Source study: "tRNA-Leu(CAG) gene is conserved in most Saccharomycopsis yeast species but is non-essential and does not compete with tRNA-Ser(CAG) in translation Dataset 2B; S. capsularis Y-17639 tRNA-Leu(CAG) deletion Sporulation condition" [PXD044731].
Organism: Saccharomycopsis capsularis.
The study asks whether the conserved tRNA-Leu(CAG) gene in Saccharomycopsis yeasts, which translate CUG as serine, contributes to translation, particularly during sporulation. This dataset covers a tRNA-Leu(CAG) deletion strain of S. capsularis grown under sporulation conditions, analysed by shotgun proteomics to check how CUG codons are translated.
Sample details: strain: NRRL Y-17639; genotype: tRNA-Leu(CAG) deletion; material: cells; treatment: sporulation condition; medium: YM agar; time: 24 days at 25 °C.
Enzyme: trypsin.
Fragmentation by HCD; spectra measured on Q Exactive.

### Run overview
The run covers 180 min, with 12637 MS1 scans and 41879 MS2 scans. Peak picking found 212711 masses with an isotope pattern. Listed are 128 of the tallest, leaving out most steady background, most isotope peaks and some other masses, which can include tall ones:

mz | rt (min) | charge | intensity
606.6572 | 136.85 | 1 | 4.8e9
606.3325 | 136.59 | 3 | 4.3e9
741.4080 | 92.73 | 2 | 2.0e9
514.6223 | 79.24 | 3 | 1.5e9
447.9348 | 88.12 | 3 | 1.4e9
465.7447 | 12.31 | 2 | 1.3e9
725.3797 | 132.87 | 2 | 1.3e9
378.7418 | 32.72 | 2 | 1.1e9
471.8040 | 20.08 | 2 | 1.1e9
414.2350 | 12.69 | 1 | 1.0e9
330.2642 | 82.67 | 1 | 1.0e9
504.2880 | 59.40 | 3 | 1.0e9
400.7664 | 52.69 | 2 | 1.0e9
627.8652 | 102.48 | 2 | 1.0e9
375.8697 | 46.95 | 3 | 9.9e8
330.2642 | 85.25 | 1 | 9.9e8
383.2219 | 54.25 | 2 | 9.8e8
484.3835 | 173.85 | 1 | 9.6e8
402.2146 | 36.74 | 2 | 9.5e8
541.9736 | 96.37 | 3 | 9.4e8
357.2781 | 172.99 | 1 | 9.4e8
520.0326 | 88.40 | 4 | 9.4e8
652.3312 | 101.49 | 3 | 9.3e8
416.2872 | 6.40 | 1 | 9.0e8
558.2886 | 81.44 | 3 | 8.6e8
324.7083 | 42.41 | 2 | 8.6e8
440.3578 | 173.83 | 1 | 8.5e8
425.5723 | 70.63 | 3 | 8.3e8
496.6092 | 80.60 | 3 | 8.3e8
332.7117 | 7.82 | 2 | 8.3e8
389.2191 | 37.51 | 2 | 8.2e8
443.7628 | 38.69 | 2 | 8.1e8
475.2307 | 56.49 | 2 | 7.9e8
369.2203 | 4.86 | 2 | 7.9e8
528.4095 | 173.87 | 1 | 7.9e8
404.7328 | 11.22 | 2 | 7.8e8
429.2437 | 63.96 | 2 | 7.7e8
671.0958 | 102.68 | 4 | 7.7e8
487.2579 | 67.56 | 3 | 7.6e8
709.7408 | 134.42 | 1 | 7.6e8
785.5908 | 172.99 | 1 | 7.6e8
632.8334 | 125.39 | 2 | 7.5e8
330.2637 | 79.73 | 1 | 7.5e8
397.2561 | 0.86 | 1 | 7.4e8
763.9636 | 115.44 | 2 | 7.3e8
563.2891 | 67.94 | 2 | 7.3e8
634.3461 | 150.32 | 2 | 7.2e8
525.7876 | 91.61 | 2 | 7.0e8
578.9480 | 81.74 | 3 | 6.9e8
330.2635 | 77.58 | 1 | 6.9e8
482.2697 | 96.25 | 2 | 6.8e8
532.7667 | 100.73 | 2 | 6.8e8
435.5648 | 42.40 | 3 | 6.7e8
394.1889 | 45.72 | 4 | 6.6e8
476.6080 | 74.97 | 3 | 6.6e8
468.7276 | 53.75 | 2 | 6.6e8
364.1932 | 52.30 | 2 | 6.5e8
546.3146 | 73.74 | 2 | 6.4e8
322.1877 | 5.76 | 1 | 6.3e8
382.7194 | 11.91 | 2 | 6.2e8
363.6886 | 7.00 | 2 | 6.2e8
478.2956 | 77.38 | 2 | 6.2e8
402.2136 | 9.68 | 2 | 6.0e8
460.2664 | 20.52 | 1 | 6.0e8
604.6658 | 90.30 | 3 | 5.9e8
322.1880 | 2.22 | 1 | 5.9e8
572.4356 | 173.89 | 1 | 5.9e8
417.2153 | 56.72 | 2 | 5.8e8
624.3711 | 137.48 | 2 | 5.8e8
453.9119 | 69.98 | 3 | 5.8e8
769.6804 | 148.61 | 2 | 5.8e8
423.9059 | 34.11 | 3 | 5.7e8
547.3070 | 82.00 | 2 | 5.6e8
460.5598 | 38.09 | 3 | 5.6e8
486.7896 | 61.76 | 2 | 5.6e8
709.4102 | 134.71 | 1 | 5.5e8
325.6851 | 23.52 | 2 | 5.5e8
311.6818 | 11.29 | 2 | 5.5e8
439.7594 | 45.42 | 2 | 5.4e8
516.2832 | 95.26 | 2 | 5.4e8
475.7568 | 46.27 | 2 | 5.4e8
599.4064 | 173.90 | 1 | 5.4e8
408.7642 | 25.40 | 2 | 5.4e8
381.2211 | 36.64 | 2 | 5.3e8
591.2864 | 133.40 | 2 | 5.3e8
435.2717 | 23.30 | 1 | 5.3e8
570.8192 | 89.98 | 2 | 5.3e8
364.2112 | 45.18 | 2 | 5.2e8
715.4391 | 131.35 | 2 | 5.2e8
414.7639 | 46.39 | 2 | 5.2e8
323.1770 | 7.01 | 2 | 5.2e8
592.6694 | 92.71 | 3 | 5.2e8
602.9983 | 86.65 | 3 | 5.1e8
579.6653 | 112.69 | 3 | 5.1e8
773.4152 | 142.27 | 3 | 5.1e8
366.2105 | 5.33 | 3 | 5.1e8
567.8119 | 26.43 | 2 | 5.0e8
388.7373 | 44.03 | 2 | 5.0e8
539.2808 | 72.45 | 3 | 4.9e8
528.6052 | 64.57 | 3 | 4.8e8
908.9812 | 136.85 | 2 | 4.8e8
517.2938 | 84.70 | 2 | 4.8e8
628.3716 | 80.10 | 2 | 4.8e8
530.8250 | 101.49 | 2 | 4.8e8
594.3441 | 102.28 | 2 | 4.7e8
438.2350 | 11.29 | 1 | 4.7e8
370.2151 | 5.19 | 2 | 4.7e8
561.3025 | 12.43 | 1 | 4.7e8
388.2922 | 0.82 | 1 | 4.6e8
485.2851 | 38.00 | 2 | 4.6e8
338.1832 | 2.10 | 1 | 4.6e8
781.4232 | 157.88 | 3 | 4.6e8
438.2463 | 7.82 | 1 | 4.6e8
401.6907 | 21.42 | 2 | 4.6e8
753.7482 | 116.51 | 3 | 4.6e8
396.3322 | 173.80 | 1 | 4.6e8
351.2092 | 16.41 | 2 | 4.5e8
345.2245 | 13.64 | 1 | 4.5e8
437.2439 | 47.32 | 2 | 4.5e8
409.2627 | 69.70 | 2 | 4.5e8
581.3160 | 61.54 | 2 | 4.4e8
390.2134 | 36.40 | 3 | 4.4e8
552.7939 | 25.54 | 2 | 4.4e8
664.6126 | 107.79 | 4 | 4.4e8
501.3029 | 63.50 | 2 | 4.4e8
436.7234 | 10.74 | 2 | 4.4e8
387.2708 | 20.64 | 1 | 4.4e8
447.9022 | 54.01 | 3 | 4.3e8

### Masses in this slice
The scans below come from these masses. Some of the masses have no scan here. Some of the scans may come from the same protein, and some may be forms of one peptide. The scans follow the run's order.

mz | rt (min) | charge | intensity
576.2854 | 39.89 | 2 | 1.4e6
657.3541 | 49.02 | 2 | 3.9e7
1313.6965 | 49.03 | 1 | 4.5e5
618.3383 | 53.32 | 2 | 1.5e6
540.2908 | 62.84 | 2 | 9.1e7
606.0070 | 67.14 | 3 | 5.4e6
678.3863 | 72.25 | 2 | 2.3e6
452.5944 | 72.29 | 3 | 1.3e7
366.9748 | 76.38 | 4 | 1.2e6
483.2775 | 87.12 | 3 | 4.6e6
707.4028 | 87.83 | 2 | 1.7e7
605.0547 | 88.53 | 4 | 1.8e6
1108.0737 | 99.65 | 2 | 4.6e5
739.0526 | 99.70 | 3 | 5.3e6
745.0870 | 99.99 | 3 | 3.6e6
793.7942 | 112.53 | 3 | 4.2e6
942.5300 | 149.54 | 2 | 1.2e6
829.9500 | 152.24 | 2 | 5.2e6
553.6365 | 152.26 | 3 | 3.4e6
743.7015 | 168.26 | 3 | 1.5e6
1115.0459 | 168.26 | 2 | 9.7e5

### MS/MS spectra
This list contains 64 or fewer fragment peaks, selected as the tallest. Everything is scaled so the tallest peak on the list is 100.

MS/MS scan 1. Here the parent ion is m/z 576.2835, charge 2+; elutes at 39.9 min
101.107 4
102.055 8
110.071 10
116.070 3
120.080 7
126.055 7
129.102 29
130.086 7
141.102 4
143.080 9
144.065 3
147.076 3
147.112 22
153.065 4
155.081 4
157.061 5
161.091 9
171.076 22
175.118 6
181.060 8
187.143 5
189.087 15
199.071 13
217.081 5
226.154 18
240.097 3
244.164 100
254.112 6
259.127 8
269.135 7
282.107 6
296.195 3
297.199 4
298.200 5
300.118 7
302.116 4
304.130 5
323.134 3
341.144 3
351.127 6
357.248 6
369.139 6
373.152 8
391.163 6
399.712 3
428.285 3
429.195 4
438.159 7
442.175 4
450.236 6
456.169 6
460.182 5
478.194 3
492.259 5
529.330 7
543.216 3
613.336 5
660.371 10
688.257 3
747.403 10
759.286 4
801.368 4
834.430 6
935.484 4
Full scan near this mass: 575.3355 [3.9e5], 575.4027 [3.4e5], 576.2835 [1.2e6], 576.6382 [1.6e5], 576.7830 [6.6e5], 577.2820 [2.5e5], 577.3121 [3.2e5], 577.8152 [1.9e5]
Proposed peptide: ESTSSMTAIPK
Estimated confidence: 99%
What each peak is: imm. K at 101.107; a1 at 102.055; y1-H2O at 129.102; y1-NH3 at 130.086; y1 at 147.112; a2 at 189.087; b2-H2O at 199.071; b2 at 217.081; y2-H2O at 226.154; y2 at 244.164; b3-H2O at 300.118; internal MTA at 304.130; y3 at 357.248; internal SMTA at 391.163; y4 at 428.285; y5 at 529.330; y6 at 660.371; y7 at 747.403; y8 at 834.430; y9 at 935.484

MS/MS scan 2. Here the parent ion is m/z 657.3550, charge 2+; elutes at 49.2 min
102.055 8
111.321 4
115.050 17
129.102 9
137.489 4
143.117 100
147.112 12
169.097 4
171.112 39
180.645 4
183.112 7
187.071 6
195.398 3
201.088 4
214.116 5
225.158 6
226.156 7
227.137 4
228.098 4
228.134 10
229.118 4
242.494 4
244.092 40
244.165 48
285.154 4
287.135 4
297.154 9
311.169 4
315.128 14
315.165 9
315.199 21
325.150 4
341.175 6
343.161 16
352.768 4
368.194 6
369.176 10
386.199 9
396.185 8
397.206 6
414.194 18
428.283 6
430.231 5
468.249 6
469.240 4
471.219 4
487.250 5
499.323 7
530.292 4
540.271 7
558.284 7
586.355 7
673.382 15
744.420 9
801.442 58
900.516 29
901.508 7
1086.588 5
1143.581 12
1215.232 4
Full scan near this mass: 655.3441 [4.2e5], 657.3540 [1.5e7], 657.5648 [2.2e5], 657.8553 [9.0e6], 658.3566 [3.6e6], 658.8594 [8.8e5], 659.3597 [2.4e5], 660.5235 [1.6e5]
Proposed peptide: AVGGEVGASSALAPK
Estimated confidence: 99%
What each peak is: imm. E at 102.055; internal GG at 115.050; y1-H2O at 129.102; a2 at 143.117; y1 at 147.112; internal AP at 169.097; b2 at 171.112; internal GE at 187.071; internal VGG at 214.116; y2-H2O at 226.156; y2-NH3 at 227.137; b3 at 228.134; internal EV at 229.118; internal GGE at 244.092; y2 at 244.165; b4 at 285.154; internal VGAS at 315.165; y3 at 315.199; internal VGGE at 343.161; a5 at 386.199; b5-H2O at 396.185; b5 at 414.194; y4 at 428.283; y5 at 499.323; y6 at 586.355; y7 at 673.382; y8 at 744.420; y9 at 801.442; y10 at 900.516; y12 at 1086.588; y13 at 1143.581

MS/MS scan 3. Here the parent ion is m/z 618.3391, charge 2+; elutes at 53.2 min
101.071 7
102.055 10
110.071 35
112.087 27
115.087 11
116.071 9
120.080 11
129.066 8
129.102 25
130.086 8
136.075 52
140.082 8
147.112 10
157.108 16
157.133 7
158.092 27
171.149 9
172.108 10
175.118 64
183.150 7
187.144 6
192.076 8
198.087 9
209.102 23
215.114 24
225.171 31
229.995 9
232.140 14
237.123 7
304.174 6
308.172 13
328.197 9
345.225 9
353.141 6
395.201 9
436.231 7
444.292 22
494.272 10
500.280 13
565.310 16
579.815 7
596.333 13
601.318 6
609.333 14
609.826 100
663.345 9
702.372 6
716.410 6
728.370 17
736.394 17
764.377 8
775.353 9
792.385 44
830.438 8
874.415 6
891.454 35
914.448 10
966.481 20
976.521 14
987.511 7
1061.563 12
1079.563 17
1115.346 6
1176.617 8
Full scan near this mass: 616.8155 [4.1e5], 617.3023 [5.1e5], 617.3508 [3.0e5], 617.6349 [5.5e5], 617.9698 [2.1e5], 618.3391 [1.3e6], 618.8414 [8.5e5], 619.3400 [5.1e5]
Proposed peptide: RLTEYEVIGR
Estimated confidence: 99%
What each peak is: imm. E at 102.055; imm. R-NH3 at 112.087; imm. Y at 136.075; y1-H2O at 157.108; y1-NH3 at 158.092; y1 at 175.118; y2-NH3 at 215.114; y2 at 232.140; y3-NH3 at 328.197; y3 at 345.225; y4 at 444.292; b4 at 500.280; parent-H2O++ at 609.333; parent-NH3++ at 609.826; b5 at 663.345; y6 at 736.394; b6-NH3 at 775.353; b6 at 792.385; b7-NH3 at 874.415; b7 at 891.454; y8 at 966.481; b8-NH3 at 987.511; b9 at 1061.563; y9 at 1079.563

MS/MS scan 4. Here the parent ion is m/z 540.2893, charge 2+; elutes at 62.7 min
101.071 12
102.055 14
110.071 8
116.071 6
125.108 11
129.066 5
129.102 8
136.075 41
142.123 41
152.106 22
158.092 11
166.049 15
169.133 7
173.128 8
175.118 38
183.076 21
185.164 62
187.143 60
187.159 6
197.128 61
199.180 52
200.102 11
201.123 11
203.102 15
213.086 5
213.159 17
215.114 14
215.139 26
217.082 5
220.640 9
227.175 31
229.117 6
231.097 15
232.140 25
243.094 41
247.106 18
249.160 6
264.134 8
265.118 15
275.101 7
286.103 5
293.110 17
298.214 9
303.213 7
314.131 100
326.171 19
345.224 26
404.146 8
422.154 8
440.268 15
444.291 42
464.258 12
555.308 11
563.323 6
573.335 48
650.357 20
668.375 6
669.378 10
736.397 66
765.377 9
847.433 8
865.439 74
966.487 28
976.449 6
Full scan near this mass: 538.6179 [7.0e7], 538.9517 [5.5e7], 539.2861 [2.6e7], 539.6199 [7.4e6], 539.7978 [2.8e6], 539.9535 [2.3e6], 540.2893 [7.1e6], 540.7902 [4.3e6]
Compared with scan 3, the neutral mass is about 156.10 Da lighter. The peaks in common include scan 3's y1, y2, y3, y4, y6 and y8.
Proposed peptide: LTEYEVIGR
Estimated confidence: 99%
What each peak is: imm. E at 102.055; imm. Y at 136.075; y1-NH3 at 158.092; y1 at 175.118; internal VI-CO at 185.164; a2 at 187.143; b2-H2O at 197.128; internal EV-CO at 201.123; internal TE-CO at 203.102; internal TE-H2O at 213.086; internal VI at 213.159; y2-NH3 at 215.114; b2 at 215.139; internal EV at 229.117; internal TE at 231.097; y2 at 232.140; internal EY-CO at 265.118; internal EY-H2O at 275.101; internal EY at 293.110; b3-H2O at 326.171; y3 at 345.224; internal EYE-H2O at 404.146; internal EYE at 422.154; y4 at 444.291; y5 at 573.335; y6 at 736.397; y7-H2O at 847.433; y7 at 865.439; y8 at 966.487

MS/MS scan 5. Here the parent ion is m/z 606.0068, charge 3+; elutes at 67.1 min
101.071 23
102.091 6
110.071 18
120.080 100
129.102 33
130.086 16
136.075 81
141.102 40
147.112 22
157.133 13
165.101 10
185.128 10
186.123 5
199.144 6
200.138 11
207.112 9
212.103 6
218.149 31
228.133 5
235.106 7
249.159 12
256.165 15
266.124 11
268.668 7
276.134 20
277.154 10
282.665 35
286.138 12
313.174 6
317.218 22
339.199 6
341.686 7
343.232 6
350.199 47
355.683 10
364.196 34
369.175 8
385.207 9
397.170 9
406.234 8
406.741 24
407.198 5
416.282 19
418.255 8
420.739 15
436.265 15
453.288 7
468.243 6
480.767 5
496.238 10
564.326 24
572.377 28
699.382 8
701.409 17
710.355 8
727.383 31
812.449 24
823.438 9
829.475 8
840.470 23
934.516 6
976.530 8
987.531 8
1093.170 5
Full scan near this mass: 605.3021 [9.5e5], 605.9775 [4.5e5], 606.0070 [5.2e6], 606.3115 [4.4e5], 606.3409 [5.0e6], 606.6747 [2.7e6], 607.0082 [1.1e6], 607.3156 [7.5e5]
Proposed peptide: no reliable match

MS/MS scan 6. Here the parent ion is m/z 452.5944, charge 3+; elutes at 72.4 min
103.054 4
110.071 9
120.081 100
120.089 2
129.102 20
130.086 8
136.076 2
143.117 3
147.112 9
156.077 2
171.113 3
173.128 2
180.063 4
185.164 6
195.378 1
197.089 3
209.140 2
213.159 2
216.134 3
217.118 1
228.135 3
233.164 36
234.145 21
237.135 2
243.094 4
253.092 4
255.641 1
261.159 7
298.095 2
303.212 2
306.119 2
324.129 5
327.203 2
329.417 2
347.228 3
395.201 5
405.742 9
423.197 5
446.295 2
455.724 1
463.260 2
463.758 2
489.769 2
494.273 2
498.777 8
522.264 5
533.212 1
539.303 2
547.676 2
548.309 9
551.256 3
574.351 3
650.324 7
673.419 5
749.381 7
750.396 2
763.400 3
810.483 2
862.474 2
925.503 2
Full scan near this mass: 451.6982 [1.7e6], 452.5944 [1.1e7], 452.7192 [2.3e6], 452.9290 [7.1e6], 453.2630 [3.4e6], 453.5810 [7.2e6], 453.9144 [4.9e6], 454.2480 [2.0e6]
Proposed peptide: FLVADHVQVISK
Estimated confidence: 99%
What each peak is: imm. H at 110.071; imm. F at 120.081; y1-H2O at 129.102; y1-NH3 at 130.086; internal VA-CO at 143.117; y1 at 147.112; internal VA at 171.113; internal LV-CO at 185.164; internal HV-CO at 209.140; internal LV at 213.159; y2-H2O at 216.134; y2-NH3 at 217.118; internal VQ at 228.135; a2 at 233.164; y2 at 234.145; internal HV at 237.135; internal DH at 253.092; b2 at 261.159; internal ADH at 324.129; internal VQV at 327.203; y3 at 347.228; y7++ at 405.742; internal VADH at 423.197; y4 at 446.295; y8++ at 463.260; y9-H2O++ at 489.769; y9++ at 498.777; y10-H2O++ at 539.303; y10++ at 548.309; y5 at 574.351; y6 at 673.419; y7 at 810.483; y8 at 925.503

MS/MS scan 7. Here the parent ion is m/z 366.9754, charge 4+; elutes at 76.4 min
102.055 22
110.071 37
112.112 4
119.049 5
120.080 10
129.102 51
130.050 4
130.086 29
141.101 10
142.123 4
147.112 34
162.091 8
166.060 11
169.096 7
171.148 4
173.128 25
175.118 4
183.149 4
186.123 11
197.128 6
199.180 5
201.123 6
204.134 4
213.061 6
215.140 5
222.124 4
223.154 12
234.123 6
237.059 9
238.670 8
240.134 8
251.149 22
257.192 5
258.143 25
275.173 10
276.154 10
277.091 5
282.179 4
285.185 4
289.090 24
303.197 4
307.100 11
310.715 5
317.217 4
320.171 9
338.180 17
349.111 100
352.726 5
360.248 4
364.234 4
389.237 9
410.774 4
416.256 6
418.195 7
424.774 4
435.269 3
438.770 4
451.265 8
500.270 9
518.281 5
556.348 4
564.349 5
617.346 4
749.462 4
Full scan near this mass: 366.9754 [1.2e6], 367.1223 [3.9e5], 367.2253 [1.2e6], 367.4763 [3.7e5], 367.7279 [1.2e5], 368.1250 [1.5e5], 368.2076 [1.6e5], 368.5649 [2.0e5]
Proposed peptide: SIHILK(+57.02)VVELEK
Estimated confidence: 75%
Runners-up: something else (25%)
What each peak is: imm. E at 102.055; imm. H at 110.071; y1-H2O at 129.102; y1-NH3 at 130.086; y1 at 147.112; a2 at 173.128; b2 at 201.123; y2-H2O at 258.143; y2 at 276.154; b3-H2O at 320.171; b3 at 338.180; internal IHI at 364.234; y3 at 389.237; b7-NH3++ at 416.256; b7++ at 424.774; b4 at 451.265; y4-H2O at 500.270; y4 at 518.281; b5 at 564.349; y5 at 617.346; b6 at 749.462

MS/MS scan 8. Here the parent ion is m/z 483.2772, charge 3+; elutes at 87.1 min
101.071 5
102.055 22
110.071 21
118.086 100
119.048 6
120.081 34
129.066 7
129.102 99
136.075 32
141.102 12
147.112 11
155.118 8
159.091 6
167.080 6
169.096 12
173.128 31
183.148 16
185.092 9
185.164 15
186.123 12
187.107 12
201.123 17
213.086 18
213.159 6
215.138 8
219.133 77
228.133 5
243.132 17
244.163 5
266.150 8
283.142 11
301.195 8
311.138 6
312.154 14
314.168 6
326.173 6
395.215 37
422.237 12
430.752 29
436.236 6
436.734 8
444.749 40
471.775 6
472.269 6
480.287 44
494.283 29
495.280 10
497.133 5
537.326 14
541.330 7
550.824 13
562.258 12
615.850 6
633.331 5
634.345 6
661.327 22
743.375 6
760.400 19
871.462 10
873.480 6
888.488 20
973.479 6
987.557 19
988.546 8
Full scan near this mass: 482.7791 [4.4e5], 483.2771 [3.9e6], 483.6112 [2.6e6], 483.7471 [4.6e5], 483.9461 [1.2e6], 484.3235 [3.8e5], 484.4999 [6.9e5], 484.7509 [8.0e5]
Proposed peptide: K(+57.02)VGGFKDVVLETV
Estimated confidence: 40%
Runners-up: KVGGFK(+57.02)DVVLETV (30%); something else (30%)
What each peak is (first sequence): imm. E at 102.055; y1 at 118.086; imm. F at 120.081; y2-H2O at 201.123; y2 at 219.133; internal DVV at 314.168; b7++ at 395.215; b8-NH3++ at 436.236; b8++ at 444.749; b9++ at 494.283; b10++ at 550.824; b8-NH3 at 871.462; b8 at 888.488; b9 at 987.557

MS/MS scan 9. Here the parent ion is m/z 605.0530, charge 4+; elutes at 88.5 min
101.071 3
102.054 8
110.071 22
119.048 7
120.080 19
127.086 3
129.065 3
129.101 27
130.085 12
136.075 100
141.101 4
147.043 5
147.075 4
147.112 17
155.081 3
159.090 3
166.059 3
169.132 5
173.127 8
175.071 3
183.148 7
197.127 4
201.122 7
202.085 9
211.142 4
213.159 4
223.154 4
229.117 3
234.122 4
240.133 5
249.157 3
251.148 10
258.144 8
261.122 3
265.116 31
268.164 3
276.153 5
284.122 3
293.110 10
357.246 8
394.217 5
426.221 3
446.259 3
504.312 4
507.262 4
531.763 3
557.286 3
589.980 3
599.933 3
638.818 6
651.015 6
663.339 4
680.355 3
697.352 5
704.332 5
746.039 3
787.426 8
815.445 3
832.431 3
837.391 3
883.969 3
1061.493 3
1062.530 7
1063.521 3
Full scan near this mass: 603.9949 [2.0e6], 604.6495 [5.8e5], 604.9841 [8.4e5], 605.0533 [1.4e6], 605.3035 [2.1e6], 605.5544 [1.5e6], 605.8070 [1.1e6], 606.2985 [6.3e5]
Proposed peptide: YESSPSHIE(+14.02)VVLTEKAEEVEK
Estimated confidence: 35%
Runners-up: something else (65%)
What each peak is: imm. E at 102.054; imm. H at 110.071; y1-H2O at 129.101; y1-NH3 at 130.085; imm. Y at 136.075; internal SS-CO at 147.075; y1 at 147.112; internal SS at 175.071; internal EV-CO at 201.122; internal VL at 213.159; internal HI-CO at 223.154; internal EV at 229.117; internal HI at 251.148; y2-H2O at 258.144; a2 at 265.116; y2 at 276.153; b2 at 293.110; y9++ at 531.763; y17+++ at 651.015; y6 at 704.332; y14++ at 815.445; y7 at 832.431; y15++ at 883.969; y9 at 1062.530

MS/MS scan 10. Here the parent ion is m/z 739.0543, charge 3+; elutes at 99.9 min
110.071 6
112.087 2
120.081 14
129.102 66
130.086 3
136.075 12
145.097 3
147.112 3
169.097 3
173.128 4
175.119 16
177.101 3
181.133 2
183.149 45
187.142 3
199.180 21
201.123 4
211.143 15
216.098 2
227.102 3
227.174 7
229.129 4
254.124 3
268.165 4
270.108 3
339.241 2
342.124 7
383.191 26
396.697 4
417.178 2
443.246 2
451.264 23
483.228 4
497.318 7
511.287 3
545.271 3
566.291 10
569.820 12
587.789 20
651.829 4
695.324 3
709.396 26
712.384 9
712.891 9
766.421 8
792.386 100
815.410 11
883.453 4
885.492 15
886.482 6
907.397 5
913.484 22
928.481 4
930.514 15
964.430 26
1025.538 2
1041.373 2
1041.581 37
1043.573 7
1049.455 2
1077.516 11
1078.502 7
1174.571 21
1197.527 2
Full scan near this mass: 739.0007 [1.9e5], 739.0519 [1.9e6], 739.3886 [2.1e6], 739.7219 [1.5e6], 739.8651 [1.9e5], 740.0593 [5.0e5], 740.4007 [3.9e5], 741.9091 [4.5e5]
Proposed peptide: IINRPDGFKPLGDPEDYIR
Estimated confidence: 99%
What each peak is: imm. R-NH3 at 112.087; imm. F at 120.081; imm. Y at 136.075; y1 at 175.119; internal PL-CO at 183.149; a2 at 199.180; internal PL at 211.143; internal PE at 227.102; b2 at 227.174; internal PLG at 268.165; internal PDG at 270.108; internal PLGD at 383.191; y6++ at 396.697; internal PDGF at 417.178; y3 at 451.264; internal NRPD at 483.228; b4 at 497.318; internal PDGFK at 545.271; y4 at 566.291; b10++ at 569.820; y10++ at 587.789; y11++ at 651.829; b6 at 709.396; b13++ at 712.384; b13++ M+1 at 712.891; b7 at 766.421; y6 at 792.386; a8 at 885.492; b8 at 913.484; y8 at 964.430; b9 at 1041.581; y9 at 1077.516; y10 at 1174.571

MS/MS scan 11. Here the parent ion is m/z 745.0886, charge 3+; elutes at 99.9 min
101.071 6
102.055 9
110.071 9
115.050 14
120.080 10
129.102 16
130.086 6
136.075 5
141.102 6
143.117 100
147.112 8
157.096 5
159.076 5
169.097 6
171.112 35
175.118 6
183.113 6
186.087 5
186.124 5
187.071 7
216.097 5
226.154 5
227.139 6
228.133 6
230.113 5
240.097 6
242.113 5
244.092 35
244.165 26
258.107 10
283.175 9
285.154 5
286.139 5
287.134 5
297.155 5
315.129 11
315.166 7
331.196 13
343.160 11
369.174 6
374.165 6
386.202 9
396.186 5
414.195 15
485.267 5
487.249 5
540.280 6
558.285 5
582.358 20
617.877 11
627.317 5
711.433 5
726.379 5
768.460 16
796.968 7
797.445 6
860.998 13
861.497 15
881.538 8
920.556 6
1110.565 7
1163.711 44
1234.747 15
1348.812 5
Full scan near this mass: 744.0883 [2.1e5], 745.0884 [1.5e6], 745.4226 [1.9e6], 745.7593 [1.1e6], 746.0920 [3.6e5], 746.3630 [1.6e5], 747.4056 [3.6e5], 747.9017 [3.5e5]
Against scan 2, the neutral mass is about 919.55 Da heavier. The peaks in common include that scan's b2, b3, b4, b5, y1 and y2. Moved by the same mass: scan 2's y3 to 1234.747 (y12 here).
Proposed peptide: AVGGEVGASSALAPK(+57.02)IGPLGLSPK
Estimated confidence: 75%
Runners-up: something else (25%)
What each peak is: imm. E at 102.055; internal GG at 115.050; y1-H2O at 129.102; y1-NH3 at 130.086; internal AP-CO at 141.102; a2 at 143.117; y1 at 147.112; y3-H2O++ at 157.096; internal AS at 159.076; internal AP at 169.097; b2 at 171.112; internal GE at 187.071; internal GAS at 216.097; y2-H2O at 226.154; y2-NH3 at 227.139; b3 at 228.133; internal GGE at 244.092; y2 at 244.165; internal PK(+57.02) at 283.175; b4 at 285.154; internal GEV at 286.139; internal VGAS at 315.166; y3 at 331.196; internal VGGE at 343.160; a5 at 386.202; b5-H2O at 396.186; b5 at 414.195; y11++ at 582.358; y12++ at 617.877; y7 at 711.433; y8 at 768.460; y16++ at 796.968; y18++ at 860.998; y18++ M+1 at 861.497; y9 at 881.538; y11 at 1163.711; y12 at 1234.747

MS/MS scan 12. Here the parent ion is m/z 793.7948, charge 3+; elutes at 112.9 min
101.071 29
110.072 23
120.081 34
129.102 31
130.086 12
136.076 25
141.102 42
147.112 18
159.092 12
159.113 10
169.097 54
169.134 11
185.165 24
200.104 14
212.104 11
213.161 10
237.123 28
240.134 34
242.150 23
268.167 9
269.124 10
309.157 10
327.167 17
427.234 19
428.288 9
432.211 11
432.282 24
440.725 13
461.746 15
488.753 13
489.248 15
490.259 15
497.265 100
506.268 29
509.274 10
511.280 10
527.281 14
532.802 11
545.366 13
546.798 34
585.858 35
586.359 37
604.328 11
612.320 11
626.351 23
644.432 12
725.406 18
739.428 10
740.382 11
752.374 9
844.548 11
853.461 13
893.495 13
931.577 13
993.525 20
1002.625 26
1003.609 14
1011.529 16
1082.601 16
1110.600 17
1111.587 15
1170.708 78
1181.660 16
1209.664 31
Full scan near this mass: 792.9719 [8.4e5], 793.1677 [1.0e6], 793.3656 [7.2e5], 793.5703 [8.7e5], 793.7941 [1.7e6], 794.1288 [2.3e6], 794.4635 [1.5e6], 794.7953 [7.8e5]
Proposed peptide: IQNR(+14.02)QAQASVVPAASSLVITALK
Estimated confidence: 85%
Runners-up: something else (15%)
What each peak is: imm. Q at 101.071; y1-H2O at 129.102; y1-NH3 at 130.086; internal PA-CO at 141.102; y1 at 147.112; internal PA at 169.097; internal LV-CO at 185.165; internal QA at 200.104; internal LV at 213.161; internal PAA at 240.134; b2 at 242.150; internal VPA at 268.167; internal PAAS at 327.167; b7++ at 427.234; y4 at 432.282; b9-H2O++ at 497.265; b9++ at 506.268; b4-NH3 at 509.274; internal PAASSL at 527.281; y5 at 545.366; b10-H2O++ at 546.798; y12++ at 585.858; y12++ M+1 at 586.359; y6 at 644.432; b6 at 725.406; y8 at 844.548; b7 at 853.461; y9 at 931.577; b9-H2O at 993.525; y10 at 1002.625; b9 at 1011.529; a10 at 1082.601; b10 at 1110.600; y12 at 1170.708; b11 at 1209.664

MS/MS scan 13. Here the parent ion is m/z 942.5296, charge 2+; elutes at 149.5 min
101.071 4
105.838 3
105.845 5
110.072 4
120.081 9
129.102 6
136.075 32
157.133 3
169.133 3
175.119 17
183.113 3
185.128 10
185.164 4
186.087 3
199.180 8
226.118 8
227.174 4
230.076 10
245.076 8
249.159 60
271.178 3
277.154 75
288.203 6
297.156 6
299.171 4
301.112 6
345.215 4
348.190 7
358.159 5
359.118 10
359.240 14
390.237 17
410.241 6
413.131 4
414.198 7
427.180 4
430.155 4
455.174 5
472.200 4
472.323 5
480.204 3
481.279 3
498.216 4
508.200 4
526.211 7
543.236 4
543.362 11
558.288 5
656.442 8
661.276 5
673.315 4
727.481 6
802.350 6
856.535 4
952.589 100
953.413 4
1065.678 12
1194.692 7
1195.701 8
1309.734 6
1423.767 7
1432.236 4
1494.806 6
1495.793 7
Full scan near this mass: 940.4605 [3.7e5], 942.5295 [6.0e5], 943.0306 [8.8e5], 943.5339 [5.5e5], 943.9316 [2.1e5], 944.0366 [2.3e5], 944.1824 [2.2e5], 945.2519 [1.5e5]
Proposed peptide: IYLANN(+0.98)ELPQALALAIR
Estimated confidence: 75%
Runners-up: IYLAN(+0.98)NELPQALALAIR (10%); something else (15%)
What each peak is (first sequence): imm. Q at 101.071; imm. Y at 136.075; internal LA-CO at 157.133; y1 at 175.119; internal LA at 185.128; internal AN at 186.087; internal PQ at 226.118; internal NN(+0.98) at 230.076; internal N(+0.98)E at 245.076; a2 at 249.159; y2-NH3 at 271.178; b2 at 277.154; y2 at 288.203; internal PQA at 297.156; internal LAN at 299.171; internal ANN(+0.98) at 301.112; internal YLA at 348.190; internal N(+0.98)EL at 358.159; internal NN(+0.98)E at 359.118; y3 at 359.240; b3 at 390.237; internal LPQA at 410.241; internal LANN(+0.98) at 414.198; internal ANN(+0.98)E at 430.155; internal NN(+0.98)EL at 472.200; y4 at 472.323; internal PQALA at 481.279; y5 at 543.362; b5-NH3 at 558.288; y6 at 656.442; b6-NH3 at 673.315; y7 at 727.481; b7-NH3 at 802.350; y9 at 952.589; y10 at 1065.678; y12 at 1309.734; y13 at 1423.767; y14 at 1494.806

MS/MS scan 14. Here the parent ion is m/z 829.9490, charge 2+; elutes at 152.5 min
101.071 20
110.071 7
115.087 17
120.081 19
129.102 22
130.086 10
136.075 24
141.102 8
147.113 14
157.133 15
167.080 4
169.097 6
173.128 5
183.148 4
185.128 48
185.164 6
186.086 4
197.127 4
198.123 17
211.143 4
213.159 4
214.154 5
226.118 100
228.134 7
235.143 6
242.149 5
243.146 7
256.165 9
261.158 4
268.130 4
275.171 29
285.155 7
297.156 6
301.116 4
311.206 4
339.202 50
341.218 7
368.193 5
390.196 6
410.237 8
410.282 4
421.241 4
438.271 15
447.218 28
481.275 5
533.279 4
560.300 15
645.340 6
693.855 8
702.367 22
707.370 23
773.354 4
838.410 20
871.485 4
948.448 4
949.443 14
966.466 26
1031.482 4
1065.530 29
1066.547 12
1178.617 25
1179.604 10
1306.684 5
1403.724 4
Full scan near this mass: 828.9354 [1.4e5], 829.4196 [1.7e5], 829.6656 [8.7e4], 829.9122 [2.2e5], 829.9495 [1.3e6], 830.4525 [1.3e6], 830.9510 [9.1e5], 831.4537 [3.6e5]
Proposed peptide: LAAPQLVQMFIGDGAK
Estimated confidence: 99%
What each peak is: imm. Q at 101.071; imm. F at 120.081; y1-H2O at 129.102; y1-NH3 at 130.086; internal AP-CO at 141.102; y1 at 147.113; a2 at 157.133; internal AP at 169.097; b2 at 185.128; internal LV-CO at 185.164; internal PQ-CO at 198.123; internal LV at 213.159; internal QL-CO at 214.154; internal PQ at 226.118; internal VQ at 228.134; internal QL at 242.149; b3 at 256.165; internal FI at 261.158; y3 at 275.171; internal APQ at 297.156; internal GDGA at 301.116; internal PQL at 339.202; internal QLV at 341.218; internal AAPQ at 368.193; y4 at 390.196; internal APQL at 410.237; internal PQLV at 438.271; y5 at 447.218; b5 at 481.275; y10++ at 533.279; y6 at 560.300; y13-NH3++ at 693.855; y13++ at 702.367; y7 at 707.370; y8 at 838.410; y9-H2O at 948.448; y9-NH3 at 949.443; y9 at 966.466; y10 at 1065.530; y11 at 1178.617; y12 at 1306.684; y13 at 1403.724

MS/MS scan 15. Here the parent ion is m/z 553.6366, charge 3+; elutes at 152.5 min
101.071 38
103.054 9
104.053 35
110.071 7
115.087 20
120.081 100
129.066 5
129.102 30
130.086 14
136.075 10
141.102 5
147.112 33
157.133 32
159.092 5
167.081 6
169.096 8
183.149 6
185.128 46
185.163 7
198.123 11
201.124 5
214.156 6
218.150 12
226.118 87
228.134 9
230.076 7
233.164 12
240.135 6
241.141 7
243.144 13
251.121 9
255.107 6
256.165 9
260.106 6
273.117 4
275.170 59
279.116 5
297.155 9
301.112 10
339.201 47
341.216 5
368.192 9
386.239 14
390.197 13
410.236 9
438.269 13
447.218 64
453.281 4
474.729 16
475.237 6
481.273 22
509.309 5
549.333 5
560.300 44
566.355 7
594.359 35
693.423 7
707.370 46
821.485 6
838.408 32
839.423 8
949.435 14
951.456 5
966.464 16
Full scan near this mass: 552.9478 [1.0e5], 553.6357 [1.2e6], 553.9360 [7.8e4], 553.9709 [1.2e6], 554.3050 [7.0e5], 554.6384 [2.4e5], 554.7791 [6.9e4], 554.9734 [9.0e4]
Same neutral mass as scan 14, at another charge and at about the same time. Recurring here: scan 14's y1, y3, y4, y5, y6, y7, y8 and y9.
Proposed peptide: LAAPQLVQMFIGDGAK
Estimated confidence: 99%
What each peak is: imm. Q at 101.071; imm. M at 104.053; imm. F at 120.081; internal GA at 129.066; y1-H2O at 129.102; y1-NH3 at 130.086; internal AP-CO at 141.102; y1 at 147.112; a2 at 157.133; internal AP at 169.096; b2 at 185.128; internal PQ-CO at 198.123; y2-NH3 at 201.124; y2 at 218.150; internal PQ at 226.118; internal VQ at 228.134; internal GDG at 230.076; internal AAP at 240.135; internal MF-CO at 251.121; b3 at 256.165; internal QM at 260.106; y3 at 275.170; internal MF at 279.116; internal APQ at 297.155; internal GDGA at 301.112; internal PQL at 339.201; internal QLV at 341.216; internal AAPQ at 368.192; y4 at 390.197; internal APQL at 410.236; internal PQLV at 438.269; y5 at 447.218; a5 at 453.281; y9-H2O++ at 474.729; b5 at 481.273; y6 at 560.300; b6 at 594.359; b7 at 693.423; y7 at 707.370; b8 at 821.485; y8 at 838.408; y9-NH3 at 949.435; y9 at 966.464

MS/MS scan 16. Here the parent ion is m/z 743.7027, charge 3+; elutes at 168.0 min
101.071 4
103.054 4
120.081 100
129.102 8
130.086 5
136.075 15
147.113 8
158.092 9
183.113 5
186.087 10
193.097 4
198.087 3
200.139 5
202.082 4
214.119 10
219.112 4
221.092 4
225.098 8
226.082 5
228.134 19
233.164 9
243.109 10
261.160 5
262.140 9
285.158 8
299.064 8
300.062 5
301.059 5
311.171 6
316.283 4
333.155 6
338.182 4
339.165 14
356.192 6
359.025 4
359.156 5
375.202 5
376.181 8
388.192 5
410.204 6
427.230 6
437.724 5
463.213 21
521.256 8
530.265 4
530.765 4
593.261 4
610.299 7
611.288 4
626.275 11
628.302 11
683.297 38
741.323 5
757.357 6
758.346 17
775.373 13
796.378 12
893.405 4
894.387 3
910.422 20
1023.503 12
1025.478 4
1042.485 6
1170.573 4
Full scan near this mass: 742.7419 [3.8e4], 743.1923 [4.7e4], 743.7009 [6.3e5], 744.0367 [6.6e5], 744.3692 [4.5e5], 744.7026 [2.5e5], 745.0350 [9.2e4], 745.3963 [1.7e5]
Proposed peptide: QNLASNFVNAFINLGYSNDK
Estimated confidence: 99%
What each peak is: a1 at 101.071; imm. F at 120.081; y1-H2O at 129.102; y1-NH3 at 130.086; imm. Y at 136.075; y1 at 147.113; internal NA-CO at 158.092; internal NA at 186.087; internal GY-CO at 193.097; internal NL-CO at 200.139; internal SN at 202.082; internal VN at 214.119; internal AF at 219.112; internal GY at 221.092; b2-H2O at 225.098; b2-NH3 at 226.082; internal NL at 228.134; internal FI-CO at 233.164; b2 at 243.109; internal FI at 261.160; y2 at 262.140; internal NAF at 333.155; b3-H2O at 338.182; b3-NH3 at 339.165; b3 at 356.192; y3-NH3 at 359.156; internal FIN at 375.202; y3 at 376.181; b4-NH3 at 410.204; b4 at 427.230; y4 at 463.213; b6-H2O at 610.299; y5 at 626.275; b6 at 628.302; y6 at 683.297; b7-H2O at 757.357; b7-NH3 at 758.346; b7 at 775.373; y7 at 796.378; y8-NH3 at 893.405; y8 at 910.422; y9 at 1023.503; b10-NH3 at 1042.485; y10 at 1170.573

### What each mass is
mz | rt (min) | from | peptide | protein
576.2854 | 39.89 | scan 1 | ESTSSMTAIPK | 26S proteasome regulatory subunit RPN1 (A0AAV5QI99)
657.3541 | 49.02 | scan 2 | AVGGEVGASSALAPK | L15 (A0AAV5QS56)
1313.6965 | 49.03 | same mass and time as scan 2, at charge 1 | AVGGEVGASSALAPK | L15 (A0AAV5QS56)
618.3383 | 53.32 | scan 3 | RLTEYEVIGR | 60S ribosomal protein L20 (A0AAV5QSZ6)
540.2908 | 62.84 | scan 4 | LTEYEVIGR | 60S ribosomal protein L20 (A0AAV5QSZ6)
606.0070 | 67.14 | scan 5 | unknown | -
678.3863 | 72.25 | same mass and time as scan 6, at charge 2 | FLVADHVQVISK | Hsp90 family chaperone (A0AAV5QG49)
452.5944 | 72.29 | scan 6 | FLVADHVQVISK | Hsp90 family chaperone (A0AAV5QG49)
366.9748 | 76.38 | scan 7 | SIHILK(+57.02)VVELEK (uncertain) | 60S ribosomal protein L20 (A0AAV5QSZ6), if the peptide is right
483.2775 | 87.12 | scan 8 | K(+57.02)VGGFKDVVLETV (only a guess) | RPS1, if the peptide is right
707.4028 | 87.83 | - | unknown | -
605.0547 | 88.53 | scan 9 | YESSPSHIE(+14.02)VVLTEKAEEVEK (only a guess) | YL17 (A0AAV5QJZ2), if the peptide is right
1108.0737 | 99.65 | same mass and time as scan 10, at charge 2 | IINRPDGFKPLGDPEDYIR | Mlc1 protein (A0AAV5QG77)
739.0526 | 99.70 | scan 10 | IINRPDGFKPLGDPEDYIR | Mlc1 protein (A0AAV5QG77)
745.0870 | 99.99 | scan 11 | AVGGEVGASSALAPK(+57.02)IGPLGLSPK (uncertain) | L15 (A0AAV5QS56), if the peptide is right
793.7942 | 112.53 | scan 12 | IQNR(+14.02)QAQASVVPAASSLVITALK | L15 (A0AAV5QS56)
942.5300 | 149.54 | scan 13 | IYLANN(+0.98)ELPQALALAIR (site uncertain) | 26S proteasome regulatory subunit RPN1 (A0AAV5QI99)
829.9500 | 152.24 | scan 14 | LAAPQLVQMFIGDGAK | 26S proteasome regulatory subunit 6A (A0AAV5QTW8)
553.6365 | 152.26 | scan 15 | LAAPQLVQMFIGDGAK | 26S proteasome regulatory subunit 6A (A0AAV5QTW8)
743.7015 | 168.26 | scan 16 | QNLASNFVNAFINLGYSNDK | 26S proteasome regulatory subunit RPN1 (A0AAV5QI99)
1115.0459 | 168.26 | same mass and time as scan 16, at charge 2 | QNLASNFVNAFINLGYSNDK | 26S proteasome regulatory subunit RPN1 (A0AAV5QI99)

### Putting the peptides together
- Scans 1, 13 and 16: 3 peptides of 26S proteasome regulatory subunit RPN1 (DASC09_015400, A0AAV5QI99, Saccharomycopsis crataegensis). These scans cover residues 72-82, 241-257 and 351-370 of its 922 residues.
- Scans 2 and 12: 2 peptides of L15 (DASC09_050750, A0AAV5QS56, Saccharomycopsis crataegensis). These scans cover residues 17-31 and 64-86 of its 165 residues. Scan 11 may belong here too.
- Scans 3 and 4: 2 peptides of 60S ribosomal protein L20 (DASC09_049440, A0AAV5QSZ6, Saccharomycopsis crataegensis). These scans cover residues 4-13 of its 173 residues. Scan 7 may belong here too.